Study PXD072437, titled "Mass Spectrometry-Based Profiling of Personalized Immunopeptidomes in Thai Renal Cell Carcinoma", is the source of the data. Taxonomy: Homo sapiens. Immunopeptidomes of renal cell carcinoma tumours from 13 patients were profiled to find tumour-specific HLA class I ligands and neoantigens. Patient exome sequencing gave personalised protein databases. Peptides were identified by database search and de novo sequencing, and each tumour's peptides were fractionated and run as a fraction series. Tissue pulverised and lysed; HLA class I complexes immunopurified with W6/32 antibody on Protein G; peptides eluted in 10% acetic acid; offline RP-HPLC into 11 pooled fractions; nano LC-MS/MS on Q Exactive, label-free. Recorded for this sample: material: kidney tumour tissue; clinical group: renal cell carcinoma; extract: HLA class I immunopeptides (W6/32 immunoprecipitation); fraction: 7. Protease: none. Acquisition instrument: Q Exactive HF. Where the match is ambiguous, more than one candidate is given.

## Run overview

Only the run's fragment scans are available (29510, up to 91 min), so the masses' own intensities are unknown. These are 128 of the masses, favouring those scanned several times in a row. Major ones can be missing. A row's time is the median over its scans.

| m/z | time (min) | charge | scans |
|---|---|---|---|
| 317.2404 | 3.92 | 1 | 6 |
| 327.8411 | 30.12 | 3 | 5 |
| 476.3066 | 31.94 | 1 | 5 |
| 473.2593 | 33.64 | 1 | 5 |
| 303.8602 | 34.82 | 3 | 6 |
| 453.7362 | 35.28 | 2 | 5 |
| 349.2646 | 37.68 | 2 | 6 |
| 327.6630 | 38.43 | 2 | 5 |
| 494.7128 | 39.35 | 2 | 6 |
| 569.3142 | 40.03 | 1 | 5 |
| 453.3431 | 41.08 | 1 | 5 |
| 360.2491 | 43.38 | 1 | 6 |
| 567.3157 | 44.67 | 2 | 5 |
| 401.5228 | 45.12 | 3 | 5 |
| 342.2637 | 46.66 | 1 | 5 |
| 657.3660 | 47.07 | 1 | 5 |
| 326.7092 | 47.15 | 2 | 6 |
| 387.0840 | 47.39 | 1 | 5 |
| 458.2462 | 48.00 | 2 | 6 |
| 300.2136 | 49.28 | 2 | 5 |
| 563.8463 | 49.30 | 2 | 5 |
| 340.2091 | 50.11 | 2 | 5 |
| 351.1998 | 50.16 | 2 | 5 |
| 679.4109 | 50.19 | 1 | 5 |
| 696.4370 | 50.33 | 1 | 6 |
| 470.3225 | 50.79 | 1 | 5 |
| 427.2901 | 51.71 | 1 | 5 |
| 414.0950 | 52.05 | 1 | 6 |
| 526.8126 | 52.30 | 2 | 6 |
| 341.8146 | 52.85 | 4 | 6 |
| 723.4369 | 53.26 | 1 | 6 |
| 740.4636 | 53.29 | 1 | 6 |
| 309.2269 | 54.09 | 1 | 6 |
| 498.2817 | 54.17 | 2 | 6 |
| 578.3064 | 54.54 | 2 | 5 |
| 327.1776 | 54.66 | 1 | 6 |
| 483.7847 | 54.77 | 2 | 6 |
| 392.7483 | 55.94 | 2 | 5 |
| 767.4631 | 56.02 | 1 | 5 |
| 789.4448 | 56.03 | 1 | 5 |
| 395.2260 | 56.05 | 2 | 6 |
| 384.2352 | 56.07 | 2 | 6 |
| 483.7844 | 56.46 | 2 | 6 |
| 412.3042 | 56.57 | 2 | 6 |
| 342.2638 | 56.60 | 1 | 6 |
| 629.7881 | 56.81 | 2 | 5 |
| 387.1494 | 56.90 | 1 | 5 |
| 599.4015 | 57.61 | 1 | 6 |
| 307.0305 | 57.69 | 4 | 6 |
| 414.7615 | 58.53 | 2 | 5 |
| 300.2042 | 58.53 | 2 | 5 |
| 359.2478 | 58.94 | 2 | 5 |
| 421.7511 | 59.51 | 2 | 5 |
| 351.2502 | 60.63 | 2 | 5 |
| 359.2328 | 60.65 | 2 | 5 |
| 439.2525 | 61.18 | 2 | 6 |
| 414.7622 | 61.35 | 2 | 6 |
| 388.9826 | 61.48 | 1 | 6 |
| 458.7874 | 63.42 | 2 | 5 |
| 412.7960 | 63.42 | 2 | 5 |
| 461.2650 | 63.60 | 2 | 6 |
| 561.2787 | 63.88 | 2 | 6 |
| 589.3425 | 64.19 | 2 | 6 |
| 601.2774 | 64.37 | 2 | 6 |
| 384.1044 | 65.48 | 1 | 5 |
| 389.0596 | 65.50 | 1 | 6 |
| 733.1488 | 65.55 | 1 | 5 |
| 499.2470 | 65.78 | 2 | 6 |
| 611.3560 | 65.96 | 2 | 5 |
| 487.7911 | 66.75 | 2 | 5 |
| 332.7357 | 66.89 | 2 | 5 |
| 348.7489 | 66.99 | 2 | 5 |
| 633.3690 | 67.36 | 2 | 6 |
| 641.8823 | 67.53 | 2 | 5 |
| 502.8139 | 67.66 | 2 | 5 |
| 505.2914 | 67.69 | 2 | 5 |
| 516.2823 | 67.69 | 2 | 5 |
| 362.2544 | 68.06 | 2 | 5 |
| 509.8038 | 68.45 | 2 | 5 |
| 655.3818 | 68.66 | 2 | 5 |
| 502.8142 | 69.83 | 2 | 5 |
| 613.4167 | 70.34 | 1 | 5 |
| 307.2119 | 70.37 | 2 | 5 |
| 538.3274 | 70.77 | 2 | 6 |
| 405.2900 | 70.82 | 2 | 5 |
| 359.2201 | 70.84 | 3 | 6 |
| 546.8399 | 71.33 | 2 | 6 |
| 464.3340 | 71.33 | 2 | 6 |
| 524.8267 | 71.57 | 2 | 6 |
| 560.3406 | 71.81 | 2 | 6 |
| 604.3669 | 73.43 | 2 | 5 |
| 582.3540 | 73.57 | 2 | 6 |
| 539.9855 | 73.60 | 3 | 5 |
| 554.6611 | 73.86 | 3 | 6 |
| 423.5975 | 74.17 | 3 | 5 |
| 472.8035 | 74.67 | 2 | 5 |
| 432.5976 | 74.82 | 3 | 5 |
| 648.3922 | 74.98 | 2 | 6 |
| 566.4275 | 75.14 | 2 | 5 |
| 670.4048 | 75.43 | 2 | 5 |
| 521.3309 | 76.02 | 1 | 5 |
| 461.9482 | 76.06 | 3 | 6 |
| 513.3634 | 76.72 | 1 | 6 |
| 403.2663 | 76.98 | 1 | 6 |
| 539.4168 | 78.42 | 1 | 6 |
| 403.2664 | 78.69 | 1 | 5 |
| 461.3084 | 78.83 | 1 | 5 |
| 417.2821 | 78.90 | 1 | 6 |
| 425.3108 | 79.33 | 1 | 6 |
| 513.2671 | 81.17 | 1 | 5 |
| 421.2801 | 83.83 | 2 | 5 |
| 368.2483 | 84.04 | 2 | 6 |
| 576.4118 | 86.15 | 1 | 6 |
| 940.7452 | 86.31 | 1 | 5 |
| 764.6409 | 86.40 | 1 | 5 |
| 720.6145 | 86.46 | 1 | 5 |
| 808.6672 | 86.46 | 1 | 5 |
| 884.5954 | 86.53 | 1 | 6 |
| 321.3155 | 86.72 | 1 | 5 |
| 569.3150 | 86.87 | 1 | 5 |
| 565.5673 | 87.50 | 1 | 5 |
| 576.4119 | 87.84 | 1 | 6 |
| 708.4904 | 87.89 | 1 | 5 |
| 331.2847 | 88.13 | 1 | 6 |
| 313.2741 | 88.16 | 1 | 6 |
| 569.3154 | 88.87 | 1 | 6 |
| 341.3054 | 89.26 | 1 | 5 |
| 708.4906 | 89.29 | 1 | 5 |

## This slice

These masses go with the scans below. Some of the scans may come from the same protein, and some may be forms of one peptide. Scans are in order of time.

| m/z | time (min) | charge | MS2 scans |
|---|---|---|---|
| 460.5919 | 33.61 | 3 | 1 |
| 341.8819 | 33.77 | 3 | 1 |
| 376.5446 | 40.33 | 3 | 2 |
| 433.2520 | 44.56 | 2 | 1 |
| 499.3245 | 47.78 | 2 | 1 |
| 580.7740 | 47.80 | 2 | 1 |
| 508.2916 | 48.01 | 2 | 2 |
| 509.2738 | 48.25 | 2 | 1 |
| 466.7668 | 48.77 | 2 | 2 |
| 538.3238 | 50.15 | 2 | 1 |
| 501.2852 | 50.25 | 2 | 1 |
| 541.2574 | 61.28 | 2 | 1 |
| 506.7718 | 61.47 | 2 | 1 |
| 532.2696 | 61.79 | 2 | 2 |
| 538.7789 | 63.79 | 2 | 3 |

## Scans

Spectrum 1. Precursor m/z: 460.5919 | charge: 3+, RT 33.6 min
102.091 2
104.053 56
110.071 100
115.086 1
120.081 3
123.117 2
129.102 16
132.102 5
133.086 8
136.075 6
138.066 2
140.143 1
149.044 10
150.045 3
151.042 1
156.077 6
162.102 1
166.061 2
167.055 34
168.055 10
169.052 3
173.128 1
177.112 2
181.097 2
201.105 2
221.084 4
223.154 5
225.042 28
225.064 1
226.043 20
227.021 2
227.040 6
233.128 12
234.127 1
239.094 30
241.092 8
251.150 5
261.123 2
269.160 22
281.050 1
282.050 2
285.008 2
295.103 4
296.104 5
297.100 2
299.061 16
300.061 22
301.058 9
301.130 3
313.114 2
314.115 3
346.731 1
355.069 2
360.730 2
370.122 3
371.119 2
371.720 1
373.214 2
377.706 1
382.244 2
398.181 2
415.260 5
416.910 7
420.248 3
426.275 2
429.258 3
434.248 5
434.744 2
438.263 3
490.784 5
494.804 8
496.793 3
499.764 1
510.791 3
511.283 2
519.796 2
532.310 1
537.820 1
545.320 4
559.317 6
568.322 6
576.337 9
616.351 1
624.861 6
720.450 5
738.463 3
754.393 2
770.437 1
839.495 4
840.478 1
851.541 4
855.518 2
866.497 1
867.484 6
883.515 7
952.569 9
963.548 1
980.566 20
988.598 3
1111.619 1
Assignments: 132.10 = y1 | 269.16 = y2 | 382.24 = y3 | 738.46 = y6 | 851.54 = y7 | 426.28 = y7++ | 988.60 = y8 | 494.80 = y8++ | 576.34 = y9++ | 624.86 = y10++ | 416.91 = y10+++ | 499.76 = b8++ | 251.15 = y2-H2O | 720.45 = y6-H2O | 360.73 = y6-H2O++ | 616.35 = y10-NH3++ | 201.11 = a2 | 398.18 = internal-PYH | 754.39 = internal-PYHIRS | 104.05 = imm M | 110.07 = imm H | 136.08 = imm Y
Sequences that fit:
#1 MPYHIRSILHI	0.99

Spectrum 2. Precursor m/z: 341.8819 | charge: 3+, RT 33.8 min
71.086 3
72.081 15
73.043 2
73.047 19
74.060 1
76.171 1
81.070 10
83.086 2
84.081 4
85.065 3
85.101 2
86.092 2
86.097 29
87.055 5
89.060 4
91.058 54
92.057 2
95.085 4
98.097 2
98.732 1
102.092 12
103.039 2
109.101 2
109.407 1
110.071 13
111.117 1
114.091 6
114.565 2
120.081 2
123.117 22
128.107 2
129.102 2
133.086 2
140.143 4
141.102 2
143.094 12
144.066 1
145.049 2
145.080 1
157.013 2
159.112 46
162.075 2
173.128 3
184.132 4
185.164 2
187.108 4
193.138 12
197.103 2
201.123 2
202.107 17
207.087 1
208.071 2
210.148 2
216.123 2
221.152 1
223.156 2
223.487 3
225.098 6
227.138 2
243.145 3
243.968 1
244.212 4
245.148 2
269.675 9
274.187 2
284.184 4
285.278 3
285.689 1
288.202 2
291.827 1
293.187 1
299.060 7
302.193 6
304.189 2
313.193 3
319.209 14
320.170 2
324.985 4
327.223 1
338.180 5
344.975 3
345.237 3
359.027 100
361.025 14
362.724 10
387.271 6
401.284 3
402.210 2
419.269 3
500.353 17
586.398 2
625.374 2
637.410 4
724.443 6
Assignments: 274.19 = y2 | 387.27 = y3 | 500.35 = y4 | 637.41 = y5 | 319.21 = y5++ | 724.44 = y6 | 362.72 = y6++ | 419.27 = y7++ | 187.11 = b2 | 159.11 = a2 | 320.17 = internal-ISH-H2O | 338.18 = internal-ISH | 72.08 = imm V | 86.10 = imm L/I | 110.07 = imm H
Sequences that fit:
#1 SVISHLLRV	0.99

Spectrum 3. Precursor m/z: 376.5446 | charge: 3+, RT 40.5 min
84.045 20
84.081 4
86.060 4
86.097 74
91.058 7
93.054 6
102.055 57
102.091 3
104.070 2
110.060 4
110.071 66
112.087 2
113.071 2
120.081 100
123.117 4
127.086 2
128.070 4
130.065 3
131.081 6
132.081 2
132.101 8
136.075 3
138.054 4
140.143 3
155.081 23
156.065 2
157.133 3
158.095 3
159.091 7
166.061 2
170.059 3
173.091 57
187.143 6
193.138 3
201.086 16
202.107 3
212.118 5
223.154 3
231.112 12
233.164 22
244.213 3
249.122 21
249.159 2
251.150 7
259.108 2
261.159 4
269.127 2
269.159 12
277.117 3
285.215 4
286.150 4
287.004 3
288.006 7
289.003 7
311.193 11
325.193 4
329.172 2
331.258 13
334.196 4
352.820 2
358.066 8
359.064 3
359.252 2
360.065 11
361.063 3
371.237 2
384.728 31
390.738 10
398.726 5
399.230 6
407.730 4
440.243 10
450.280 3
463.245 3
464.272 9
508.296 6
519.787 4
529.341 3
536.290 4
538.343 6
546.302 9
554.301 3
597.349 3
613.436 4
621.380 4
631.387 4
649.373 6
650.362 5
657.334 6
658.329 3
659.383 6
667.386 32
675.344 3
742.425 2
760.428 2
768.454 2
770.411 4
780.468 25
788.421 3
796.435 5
Assignments: 132.10 = y1 | 269.16 = y2 | 538.34 = y4 | 667.39 = y5 | 334.20 = y5++ | 780.47 = y6 | 390.74 = y6++ | 464.27 = y7++ | 201.09 = b2 | 251.15 = y2-H2O | 261.16 = y4-NH3++ | 649.37 = y5-H2O | 650.36 = y5-NH3 | 325.19 = y5-H2O++ | 519.79 = y8-H2O++ | 173.09 = a2 | 249.12 = internal-EF-CO | 259.11 = internal-EF-H2O | 277.12 = internal-EF | 286.15 = internal-ER | 399.23 = internal-LER | 536.29 = internal-ERLH | 546.30 = internal-FLER | 84.05 = imm E-H2O | 86.10 = imm L/I | 102.06 = imm E | 110.07 = imm H | 112.09 = imm R-NH3 | 120.08 = imm F
Sequences that fit:
#1 AEFLERLHL	0.99

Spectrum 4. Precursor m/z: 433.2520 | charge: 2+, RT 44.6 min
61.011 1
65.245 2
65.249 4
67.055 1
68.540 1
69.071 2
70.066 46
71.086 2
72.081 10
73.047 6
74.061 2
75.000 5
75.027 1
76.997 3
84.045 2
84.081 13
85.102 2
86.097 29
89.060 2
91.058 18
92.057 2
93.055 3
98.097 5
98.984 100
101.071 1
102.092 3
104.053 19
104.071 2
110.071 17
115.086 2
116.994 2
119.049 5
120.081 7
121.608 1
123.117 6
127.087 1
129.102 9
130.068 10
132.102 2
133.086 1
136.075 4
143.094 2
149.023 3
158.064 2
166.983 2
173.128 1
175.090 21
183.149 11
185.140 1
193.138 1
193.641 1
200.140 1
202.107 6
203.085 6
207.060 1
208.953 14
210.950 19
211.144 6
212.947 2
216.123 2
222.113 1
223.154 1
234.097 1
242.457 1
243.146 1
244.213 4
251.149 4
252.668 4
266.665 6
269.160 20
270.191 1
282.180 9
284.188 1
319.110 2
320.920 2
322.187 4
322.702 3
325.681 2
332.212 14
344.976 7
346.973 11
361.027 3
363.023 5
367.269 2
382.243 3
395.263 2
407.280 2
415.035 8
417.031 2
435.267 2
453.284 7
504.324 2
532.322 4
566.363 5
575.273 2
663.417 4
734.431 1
Assignments: 132.10 = y1 | 269.16 = y2 | 382.24 = y3 | 453.28 = y4 | 566.36 = y5 | 663.42 = y6 | 332.21 = y6++ | 203.09 = b2 | 251.15 = y2-H2O | 435.27 = y4-H2O | 175.09 = a2 | 282.18 = internal-APL | 322.19 = internal-ALH | 395.26 = internal-PLAL | 532.32 = internal-PLALH | 70.07 = imm P | 86.10 = imm L/I | 104.05 = imm M | 110.07 = imm H
Sequences that fit:
#1 MAPLALHL	0.99

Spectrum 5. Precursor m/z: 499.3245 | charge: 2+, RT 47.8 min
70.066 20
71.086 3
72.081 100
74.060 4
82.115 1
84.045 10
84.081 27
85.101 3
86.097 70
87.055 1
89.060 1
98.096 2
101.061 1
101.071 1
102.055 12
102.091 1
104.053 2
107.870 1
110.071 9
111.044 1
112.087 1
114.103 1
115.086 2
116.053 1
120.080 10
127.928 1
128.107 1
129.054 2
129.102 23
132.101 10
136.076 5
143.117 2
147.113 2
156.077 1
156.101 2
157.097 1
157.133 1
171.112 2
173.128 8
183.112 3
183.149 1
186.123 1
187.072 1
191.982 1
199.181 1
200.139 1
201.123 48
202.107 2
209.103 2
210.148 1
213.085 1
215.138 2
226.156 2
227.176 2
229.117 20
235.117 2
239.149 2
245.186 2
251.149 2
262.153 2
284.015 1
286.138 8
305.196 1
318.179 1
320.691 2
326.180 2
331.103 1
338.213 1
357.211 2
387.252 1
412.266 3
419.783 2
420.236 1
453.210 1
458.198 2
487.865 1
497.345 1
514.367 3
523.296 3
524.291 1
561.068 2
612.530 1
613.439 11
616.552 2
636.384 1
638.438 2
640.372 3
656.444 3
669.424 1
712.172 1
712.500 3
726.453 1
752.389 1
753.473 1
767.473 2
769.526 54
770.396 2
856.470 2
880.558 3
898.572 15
Assignments: 132.10 = y1 | 245.19 = y2 | 514.37 = y4 | 613.44 = y5 | 712.50 = y6 | 769.53 = y7 | 898.57 = y8 | 229.12 = b2 | 286.14 = b3 | 640.37 = b6 | 320.69 = b6++ | 227.18 = y2-H2O | 497.35 = y4-NH3 | 880.56 = y8-H2O | 201.12 = a2 | 129.10 = internal-GV-CO | 157.10 = internal-GV | 187.07 = internal-EG | 412.27 = internal-GVVR | 72.08 = imm V | 84.05 = imm E-H2O | 86.10 = imm L/I | 102.06 = imm E | 112.09 = imm R-NH3
Sequences that fit:
#1 VEGVVRILL	0.99

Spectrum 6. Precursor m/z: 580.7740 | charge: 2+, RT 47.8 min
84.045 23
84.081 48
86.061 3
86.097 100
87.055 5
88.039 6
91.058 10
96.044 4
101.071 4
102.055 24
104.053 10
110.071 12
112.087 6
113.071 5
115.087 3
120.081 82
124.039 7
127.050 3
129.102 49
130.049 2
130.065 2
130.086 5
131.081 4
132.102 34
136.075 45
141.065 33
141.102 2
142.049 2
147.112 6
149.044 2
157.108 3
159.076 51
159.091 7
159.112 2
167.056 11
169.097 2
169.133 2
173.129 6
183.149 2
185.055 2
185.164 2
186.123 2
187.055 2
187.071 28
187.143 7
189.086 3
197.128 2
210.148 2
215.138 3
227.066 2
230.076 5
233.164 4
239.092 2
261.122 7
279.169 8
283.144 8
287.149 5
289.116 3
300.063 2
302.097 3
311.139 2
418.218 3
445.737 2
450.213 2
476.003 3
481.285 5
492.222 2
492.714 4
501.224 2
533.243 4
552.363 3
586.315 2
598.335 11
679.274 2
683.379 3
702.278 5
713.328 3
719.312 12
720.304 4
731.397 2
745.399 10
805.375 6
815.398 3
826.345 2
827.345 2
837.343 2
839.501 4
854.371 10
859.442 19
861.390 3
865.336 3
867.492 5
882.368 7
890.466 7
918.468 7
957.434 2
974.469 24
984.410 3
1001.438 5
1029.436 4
Assignments: 132.10 = y1 | 279.17 = y2 | 598.34 = y4 | 745.40 = y5 | 859.44 = y6 | 974.47 = y7 | 187.07 = b2 | 302.10 = b3 | 719.31 = b6 | 882.37 = b7 | 1029.44 = b8 | 957.43 = y7-NH3 | 702.28 = b6-NH3 | 865.34 = b7-NH3 | 159.08 = a2 | 854.37 = a7 | 1001.44 = a8 | 230.08 = internal-DN | 283.14 = internal-YF-CO | 311.14 = internal-YF | 418.22 = internal-NFR | 533.24 = internal-DNFR | 84.05 = imm E-H2O | 86.10 = imm L/I | 87.06 = imm N | 88.04 = imm D | 102.06 = imm E | 112.09 = imm R-NH3 | 120.08 = imm F | 136.08 = imm Y
Sequences that fit:
#1 GEDNFRYFL	0.99

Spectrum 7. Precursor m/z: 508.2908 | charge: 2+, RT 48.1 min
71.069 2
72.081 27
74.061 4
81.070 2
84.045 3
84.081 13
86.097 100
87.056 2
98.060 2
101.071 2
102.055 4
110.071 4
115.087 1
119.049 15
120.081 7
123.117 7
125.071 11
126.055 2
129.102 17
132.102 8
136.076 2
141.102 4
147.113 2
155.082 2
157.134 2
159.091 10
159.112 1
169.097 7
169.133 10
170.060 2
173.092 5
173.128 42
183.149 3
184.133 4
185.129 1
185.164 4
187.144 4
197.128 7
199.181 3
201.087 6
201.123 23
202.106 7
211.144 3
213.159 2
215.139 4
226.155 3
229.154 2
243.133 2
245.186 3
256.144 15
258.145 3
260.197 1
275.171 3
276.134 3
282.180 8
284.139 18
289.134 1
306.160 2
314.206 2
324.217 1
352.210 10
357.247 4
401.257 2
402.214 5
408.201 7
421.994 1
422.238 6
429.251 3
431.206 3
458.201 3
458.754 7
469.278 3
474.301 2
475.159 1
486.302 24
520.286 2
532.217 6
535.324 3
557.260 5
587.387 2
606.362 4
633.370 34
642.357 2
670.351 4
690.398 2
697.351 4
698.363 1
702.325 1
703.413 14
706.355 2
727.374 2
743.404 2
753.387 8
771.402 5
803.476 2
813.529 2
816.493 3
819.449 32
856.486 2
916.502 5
Assignments: 132.10 = y1 | 486.30 = y4 | 633.37 = y5 | 819.45 = y6 | 916.50 = y7 | 458.75 = y7++ | 197.13 = b2 | 215.14 = y2-H2O | 469.28 = y4-NH3 | 169.13 = a2 | 256.14 = internal-PW-CO | 284.14 = internal-PW | 431.21 = internal-PWF | 72.08 = imm V | 74.06 = imm T | 86.10 = imm L/I | 120.08 = imm F | 159.09 = imm W
Sequences that fit:
#1 VPWFPRTI	0.99

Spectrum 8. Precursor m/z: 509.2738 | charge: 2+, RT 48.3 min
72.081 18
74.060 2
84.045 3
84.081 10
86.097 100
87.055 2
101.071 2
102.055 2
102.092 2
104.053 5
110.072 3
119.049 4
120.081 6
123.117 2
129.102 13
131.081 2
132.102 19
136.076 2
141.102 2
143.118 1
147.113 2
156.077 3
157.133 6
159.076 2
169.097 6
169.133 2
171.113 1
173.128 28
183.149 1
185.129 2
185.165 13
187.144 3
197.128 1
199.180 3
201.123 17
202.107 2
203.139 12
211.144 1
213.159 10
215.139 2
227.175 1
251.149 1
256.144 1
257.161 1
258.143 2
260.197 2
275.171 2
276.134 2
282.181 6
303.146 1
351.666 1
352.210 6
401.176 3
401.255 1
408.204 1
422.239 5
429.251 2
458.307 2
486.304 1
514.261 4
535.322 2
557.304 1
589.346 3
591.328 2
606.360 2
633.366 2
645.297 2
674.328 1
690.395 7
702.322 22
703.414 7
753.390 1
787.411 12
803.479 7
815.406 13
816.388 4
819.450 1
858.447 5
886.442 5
Assignments: 132.10 = y1 | 203.14 = y2 | 401.18 = b3 | 514.26 = b4 | 645.30 = b5 | 702.32 = b6 | 351.67 = b6++ | 815.41 = b7 | 408.20 = b7++ | 886.44 = b8 | 185.13 = y2-H2O | 674.33 = a6 | 787.41 = a7 | 858.45 = a8 | 143.12 = internal-GL-CO | 171.11 = internal-GL | 84.05 = imm E-H2O | 86.10 = imm L/I | 102.06 = imm E | 104.05 = imm M
Sequences that fit:
#1 REDLMGLAI	0.99

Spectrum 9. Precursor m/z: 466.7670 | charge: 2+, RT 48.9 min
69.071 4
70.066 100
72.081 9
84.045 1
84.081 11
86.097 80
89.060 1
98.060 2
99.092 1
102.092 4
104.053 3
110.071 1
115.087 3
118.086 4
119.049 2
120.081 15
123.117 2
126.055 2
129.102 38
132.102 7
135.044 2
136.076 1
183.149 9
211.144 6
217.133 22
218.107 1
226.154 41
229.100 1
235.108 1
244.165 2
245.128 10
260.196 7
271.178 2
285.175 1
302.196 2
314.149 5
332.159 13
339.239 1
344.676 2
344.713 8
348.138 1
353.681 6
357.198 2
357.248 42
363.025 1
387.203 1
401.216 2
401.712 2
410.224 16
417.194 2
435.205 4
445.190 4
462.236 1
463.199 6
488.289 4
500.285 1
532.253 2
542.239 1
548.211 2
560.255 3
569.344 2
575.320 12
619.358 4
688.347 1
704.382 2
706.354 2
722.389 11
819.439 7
Assignments: 132.10 = y1 | 260.20 = y2 | 357.25 = y3 | 488.29 = y4 | 575.32 = y5 | 722.39 = y6 | 819.44 = y7 | 410.22 = y7++ | 211.14 = b2 | 401.22 = b7++ | 339.24 = y3-H2O | 704.38 = y6-H2O | 401.71 = y7-NH3++ | 183.15 = a2 | 217.13 = internal-PF-CO | 226.15 = internal-PK | 229.10 = internal-MP | 235.11 = internal-FS | 245.13 = internal-PF | 314.15 = internal-PFS-H2O | 332.16 = internal-PFS | 463.20 = internal-PFSM | 560.26 = internal-PFSMP | 688.35 = internal-PFSMPK | 70.07 = imm P | 84.08 = imm K-NH3 | 86.10 = imm L/I | 104.05 = imm M | 120.08 = imm F
Sequences that fit:
#1 IPFSMPKL	0.99

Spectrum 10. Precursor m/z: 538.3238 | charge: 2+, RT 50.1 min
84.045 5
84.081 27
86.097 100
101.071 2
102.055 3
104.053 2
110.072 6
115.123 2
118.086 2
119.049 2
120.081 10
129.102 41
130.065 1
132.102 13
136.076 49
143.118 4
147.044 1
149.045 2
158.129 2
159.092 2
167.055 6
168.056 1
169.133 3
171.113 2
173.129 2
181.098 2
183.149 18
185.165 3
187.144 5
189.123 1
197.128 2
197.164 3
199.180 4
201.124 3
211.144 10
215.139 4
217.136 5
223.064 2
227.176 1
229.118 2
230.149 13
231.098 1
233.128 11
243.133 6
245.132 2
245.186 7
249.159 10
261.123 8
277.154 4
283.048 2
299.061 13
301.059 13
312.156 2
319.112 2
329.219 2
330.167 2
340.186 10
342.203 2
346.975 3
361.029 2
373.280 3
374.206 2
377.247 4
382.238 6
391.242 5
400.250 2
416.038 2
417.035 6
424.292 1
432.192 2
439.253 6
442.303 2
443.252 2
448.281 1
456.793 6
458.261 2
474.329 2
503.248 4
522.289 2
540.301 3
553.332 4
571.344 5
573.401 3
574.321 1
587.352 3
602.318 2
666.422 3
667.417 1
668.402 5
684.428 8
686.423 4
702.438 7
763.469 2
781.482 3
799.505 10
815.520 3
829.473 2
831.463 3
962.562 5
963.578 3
Assignments: 132.10 = y1 | 245.19 = y2 | 373.28 = y3 | 474.33 = y4 | 573.40 = y5 | 702.44 = y6 | 815.52 = y7 | 456.79 = y8++ | 261.12 = b2 | 374.21 = b3 | 503.25 = b4 | 602.32 = b5 | 831.46 = b7 | 227.18 = y2-H2O | 684.43 = y6-H2O | 448.28 = y8-NH3++ | 233.13 = a2 | 574.32 = a5 | 312.16 = internal-EVT-H2O | 329.22 = internal-VTK | 330.17 = internal-EVT | 340.19 = internal-PLE | 342.20 = internal-LEV | 439.25 = internal-PLEV | 442.30 = internal-VTKL | 443.25 = internal-LEVT | 458.26 = internal-EVTK | 540.30 = internal-PLEVT | 668.40 = internal-PLEVTK | 84.05 = imm E-H2O | 84.08 = imm K-NH3 | 86.10 = imm L/I | 102.06 = imm E | 136.08 = imm Y
Sequences that fit:
#1 YPLEVTKLI	0.99

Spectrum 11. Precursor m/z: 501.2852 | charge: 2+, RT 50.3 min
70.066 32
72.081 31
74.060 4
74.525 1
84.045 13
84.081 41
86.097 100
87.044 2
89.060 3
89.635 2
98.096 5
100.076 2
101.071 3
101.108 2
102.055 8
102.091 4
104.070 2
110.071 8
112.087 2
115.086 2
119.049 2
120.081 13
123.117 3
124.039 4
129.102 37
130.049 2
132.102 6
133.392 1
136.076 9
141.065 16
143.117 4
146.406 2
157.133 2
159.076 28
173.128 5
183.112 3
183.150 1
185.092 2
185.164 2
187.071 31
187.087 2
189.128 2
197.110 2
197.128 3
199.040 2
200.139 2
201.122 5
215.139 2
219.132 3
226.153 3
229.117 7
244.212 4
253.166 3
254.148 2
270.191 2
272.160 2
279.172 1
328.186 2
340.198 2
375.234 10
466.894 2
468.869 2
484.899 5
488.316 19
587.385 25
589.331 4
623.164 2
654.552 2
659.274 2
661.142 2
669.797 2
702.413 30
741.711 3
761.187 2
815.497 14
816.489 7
Assignments: 132.10 = y1 | 219.13 = y2 | 375.23 = y3 | 488.32 = y4 | 587.39 = y5 | 702.41 = y6 | 815.50 = y7 | 187.07 = b2 | 201.12 = y2-H2O | 159.08 = a2 | 272.16 = a3 | 229.12 = internal-LD | 270.19 = internal-LR | 328.19 = internal-LDV | 72.08 = imm V | 84.05 = imm E-H2O | 86.10 = imm L/I | 102.06 = imm E | 112.09 = imm R-NH3
Sequences that fit:
#1 GELDVLRSL	0.99

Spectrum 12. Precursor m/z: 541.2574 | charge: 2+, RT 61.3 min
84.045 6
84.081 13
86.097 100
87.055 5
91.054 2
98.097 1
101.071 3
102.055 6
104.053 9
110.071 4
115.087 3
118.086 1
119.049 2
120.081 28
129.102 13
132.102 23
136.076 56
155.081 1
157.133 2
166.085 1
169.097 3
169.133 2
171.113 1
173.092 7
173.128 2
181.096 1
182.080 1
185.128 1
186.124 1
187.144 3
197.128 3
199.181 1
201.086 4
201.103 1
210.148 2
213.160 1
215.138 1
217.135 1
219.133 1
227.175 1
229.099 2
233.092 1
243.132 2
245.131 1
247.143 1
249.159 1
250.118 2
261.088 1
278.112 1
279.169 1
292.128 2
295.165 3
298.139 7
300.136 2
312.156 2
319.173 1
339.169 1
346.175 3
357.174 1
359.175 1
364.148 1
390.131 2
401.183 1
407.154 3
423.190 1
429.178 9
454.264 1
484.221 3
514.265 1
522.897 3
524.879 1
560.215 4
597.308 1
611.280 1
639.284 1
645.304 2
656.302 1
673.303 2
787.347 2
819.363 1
Assignments: 132.10 = y1 | 295.17 = y2 | 229.10 = b2 | 300.14 = b3 | 429.18 = b4 | 560.22 = b5 | 673.30 = b6 | 787.35 = b7 | 201.10 = a2 | 401.18 = a4 | 645.30 = a6 | 169.10 = internal-PA | 173.09 = internal-AE-CO | 201.09 = internal-AE | 217.14 = internal-ML-CO | 245.13 = internal-ML | 250.12 = internal-NY-CO | 261.09 = internal-EM | 278.11 = internal-NY | 298.14 = internal-PAE | 359.18 = internal-MLN | 656.30 = internal-PAEMLN | 84.05 = imm E-H2O | 86.10 = imm L/I | 87.06 = imm N | 102.06 = imm E | 104.05 = imm M | 136.08 = imm Y
Sequences that fit:
#1 MPAEMLNYI	0.99

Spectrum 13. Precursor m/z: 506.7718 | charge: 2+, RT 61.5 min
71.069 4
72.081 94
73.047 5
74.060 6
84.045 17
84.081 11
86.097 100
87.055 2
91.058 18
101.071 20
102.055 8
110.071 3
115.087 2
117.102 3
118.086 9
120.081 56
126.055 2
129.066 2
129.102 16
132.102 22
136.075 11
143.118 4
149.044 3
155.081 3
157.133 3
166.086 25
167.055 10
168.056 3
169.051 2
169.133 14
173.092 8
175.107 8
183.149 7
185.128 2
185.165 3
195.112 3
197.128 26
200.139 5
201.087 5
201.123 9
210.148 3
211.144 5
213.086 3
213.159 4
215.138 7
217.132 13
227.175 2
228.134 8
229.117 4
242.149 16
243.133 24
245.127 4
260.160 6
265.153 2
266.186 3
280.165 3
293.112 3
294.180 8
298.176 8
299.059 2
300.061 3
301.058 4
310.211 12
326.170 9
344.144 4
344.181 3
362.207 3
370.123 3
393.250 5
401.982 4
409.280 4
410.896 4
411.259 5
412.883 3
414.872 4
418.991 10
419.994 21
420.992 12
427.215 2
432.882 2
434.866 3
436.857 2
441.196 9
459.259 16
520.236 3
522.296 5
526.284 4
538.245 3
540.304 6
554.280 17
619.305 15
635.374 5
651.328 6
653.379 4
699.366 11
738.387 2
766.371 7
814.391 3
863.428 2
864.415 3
Assignments: 166.09 = y1 | 265.15 = y2 | 362.21 = y3 | 459.26 = y4 | 229.12 = b2 | 344.14 = b3 | 441.20 = b4 | 554.28 = b5 | 651.33 = b6 | 201.12 = a2 | 526.28 = a5 | 294.18 = internal-PPV | 326.17 = internal-DPL | 72.08 = imm V | 84.05 = imm E-H2O | 86.10 = imm L/I | 102.06 = imm E | 120.08 = imm F
Sequences that fit:
#1 VEDPLPPVF	0.99

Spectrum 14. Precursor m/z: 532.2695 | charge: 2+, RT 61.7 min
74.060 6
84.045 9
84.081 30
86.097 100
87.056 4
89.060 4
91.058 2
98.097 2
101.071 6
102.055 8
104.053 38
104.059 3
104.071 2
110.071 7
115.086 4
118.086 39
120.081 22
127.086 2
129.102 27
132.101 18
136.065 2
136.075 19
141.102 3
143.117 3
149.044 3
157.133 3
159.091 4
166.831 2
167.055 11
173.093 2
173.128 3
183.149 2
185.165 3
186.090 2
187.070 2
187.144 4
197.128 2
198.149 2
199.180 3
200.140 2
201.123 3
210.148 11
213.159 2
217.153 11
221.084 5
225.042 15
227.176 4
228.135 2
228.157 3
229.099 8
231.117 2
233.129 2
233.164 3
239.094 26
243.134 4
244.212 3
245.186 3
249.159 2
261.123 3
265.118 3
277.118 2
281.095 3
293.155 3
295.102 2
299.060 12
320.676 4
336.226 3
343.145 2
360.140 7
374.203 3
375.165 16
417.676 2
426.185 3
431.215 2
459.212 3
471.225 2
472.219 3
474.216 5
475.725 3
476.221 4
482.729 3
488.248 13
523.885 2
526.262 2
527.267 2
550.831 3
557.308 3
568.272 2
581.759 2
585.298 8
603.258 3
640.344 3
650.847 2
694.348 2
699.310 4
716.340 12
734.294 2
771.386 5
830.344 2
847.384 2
Assignments: 118.09 = y1 | 217.15 = y2 | 374.20 = b3 | 488.25 = b4 | 585.30 = b5 | 716.34 = b6 | 847.38 = b7 | 471.23 = b4-NH3 | 568.27 = b5-NH3 | 699.31 = b6-NH3 | 830.34 = b7-NH3 | 183.15 = a2 | 557.31 = a5 | 343.15 = internal-NPM | 360.14 = internal-PMM | 375.17 = internal-PYN | 472.22 = internal-PYNP | 603.26 = internal-PYNPM | 734.29 = internal-PYNPMM | 86.10 = imm L/I | 87.06 = imm N | 104.05 = imm M | 136.08 = imm Y
Sequences that fit:
#1 LPYNPMMVV	0.99

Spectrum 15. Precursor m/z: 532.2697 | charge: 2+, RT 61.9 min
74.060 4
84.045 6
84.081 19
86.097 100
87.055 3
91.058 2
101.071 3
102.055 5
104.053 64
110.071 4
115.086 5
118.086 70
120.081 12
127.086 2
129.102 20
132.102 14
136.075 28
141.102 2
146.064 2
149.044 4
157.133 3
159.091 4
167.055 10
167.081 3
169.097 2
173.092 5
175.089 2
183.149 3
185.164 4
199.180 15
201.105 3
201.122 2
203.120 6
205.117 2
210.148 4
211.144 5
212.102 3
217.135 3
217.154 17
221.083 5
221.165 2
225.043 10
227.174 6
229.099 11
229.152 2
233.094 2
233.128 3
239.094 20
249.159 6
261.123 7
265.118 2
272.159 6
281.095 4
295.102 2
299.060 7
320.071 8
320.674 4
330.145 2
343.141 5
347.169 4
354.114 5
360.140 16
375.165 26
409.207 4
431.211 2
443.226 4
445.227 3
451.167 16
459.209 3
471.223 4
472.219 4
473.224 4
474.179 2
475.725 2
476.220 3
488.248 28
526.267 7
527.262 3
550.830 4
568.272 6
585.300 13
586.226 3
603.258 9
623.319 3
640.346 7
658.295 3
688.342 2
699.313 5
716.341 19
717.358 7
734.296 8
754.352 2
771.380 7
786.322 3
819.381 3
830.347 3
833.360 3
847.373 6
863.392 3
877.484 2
The same precursor as scan 14 and at about the same time. The peaks in common include that scan's b4, b5, b6, b7, y1 and y2.
Assignments: 118.09 = y1 | 217.15 = y2 | 211.14 = b2 | 488.25 = b4 | 585.30 = b5 | 716.34 = b6 | 847.37 = b7 | 471.22 = b4-NH3 | 568.27 = b5-NH3 | 699.31 = b6-NH3 | 830.35 = b7-NH3 | 183.15 = a2 | 688.34 = a6 | 819.38 = a7 | 201.11 = internal-PM-CO | 212.10 = internal-NP | 229.10 = internal-PM | 233.13 = internal-PY-CO | 261.12 = internal-PY | 343.14 = internal-NPM | 360.14 = internal-PMM | 375.17 = internal-PYN | 459.21 = internal-PMMV | 472.22 = internal-PYNP | 474.18 = internal-NPMM | 603.26 = internal-PYNPM | 734.30 = internal-PYNPMM | 86.10 = imm L/I | 87.06 = imm N | 104.05 = imm M | 136.08 = imm Y
Sequences that fit:
#1 LPYNPMMVV	0.99

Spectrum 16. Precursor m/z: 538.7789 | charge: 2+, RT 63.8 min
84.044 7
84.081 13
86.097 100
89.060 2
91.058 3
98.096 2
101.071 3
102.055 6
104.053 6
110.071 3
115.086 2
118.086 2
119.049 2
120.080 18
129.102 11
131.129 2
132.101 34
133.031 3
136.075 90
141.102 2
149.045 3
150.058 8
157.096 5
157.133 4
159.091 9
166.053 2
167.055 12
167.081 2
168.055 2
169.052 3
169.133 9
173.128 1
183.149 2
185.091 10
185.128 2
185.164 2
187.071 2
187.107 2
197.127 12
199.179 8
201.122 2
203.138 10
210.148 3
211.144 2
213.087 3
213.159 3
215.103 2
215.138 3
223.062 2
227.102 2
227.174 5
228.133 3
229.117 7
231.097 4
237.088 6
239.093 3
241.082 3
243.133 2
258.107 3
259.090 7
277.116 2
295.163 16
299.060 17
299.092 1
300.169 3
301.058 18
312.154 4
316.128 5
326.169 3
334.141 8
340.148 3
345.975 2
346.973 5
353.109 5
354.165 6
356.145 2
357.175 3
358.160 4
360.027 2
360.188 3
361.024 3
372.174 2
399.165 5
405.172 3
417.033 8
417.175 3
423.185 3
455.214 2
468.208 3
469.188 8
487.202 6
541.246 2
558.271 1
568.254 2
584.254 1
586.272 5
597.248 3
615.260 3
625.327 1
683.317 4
Assignments: 132.10 = y1 | 295.16 = y2 | 259.09 = b2 | 372.17 = b3 | 487.20 = b4 | 586.27 = b5 | 683.32 = b6 | 241.08 = b2-H2O | 354.17 = b3-H2O | 469.19 = b4-H2O | 568.25 = b5-H2O | 102.06 = a1 | 231.10 = a2 | 558.27 = a5 | 169.13 = internal-VP-CO | 187.11 = internal-DV-CO | 197.13 = internal-VP | 201.12 = internal-LD-CO | 215.10 = internal-DV | 215.14 = internal-EL-CO | 229.12 = internal-LD | 243.13 = internal-EL | 312.15 = internal-DVP | 340.15 = internal-ELD-H2O | 358.16 = internal-ELD | 360.19 = internal-PVY | 84.04 = imm E-H2O | 86.10 = imm L/I | 136.08 = imm Y
Sequences that fit:
#1 EELDVPVYL	0.99

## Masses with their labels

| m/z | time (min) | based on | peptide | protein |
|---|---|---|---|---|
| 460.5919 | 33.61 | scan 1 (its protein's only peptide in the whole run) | MPYHIRSILHI | PDGFRB (rests on one peptide) |
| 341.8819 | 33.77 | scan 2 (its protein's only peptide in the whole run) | SVISHLLRV | SNX4 (rests on one peptide) |
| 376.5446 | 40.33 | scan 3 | AEFLERLHL | PNMA1 |
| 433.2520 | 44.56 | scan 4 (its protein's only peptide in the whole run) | MAPLALHL | IL4I1 (rests on one peptide) |
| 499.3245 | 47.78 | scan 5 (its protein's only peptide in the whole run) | VEGVVRILL | INTS4 (rests on one peptide) |
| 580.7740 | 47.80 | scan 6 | GEDNFRYFL | LRRC14 |
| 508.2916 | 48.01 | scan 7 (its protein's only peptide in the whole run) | VPWFPRTI | PAH (rests on one peptide) |
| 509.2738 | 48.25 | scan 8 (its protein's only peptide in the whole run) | REDLMGLAI | FXR1 (or a close relative) (rests on one peptide) |
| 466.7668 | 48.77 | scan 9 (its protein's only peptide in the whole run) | IPFSMPKL | ZNF354C (rests on one peptide) |
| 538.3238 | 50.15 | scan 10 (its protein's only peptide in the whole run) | YPLEVTKLI | ERCC2 (rests on one peptide) |
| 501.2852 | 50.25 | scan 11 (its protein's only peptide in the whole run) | GELDVLRSL | ESPN (rests on one peptide) |
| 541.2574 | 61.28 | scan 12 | MPAEMLNYI | PNMA1 |
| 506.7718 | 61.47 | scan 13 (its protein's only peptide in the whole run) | VEDPLPPVF | MAPK7 (rests on one peptide) |
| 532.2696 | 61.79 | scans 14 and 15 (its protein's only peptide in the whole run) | LPYNPMMVV | DVL2 (rests on one peptide) |
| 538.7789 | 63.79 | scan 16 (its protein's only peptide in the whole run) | EELDVPVYL | FTCD (rests on one peptide) |

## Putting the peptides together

- Scans 3 and 12: 2 peptides of Paraneoplastic antigen Ma1 (PNMA1, Q8ND90). These scans cover residues 99-107 and 136-144 of its 353 residues.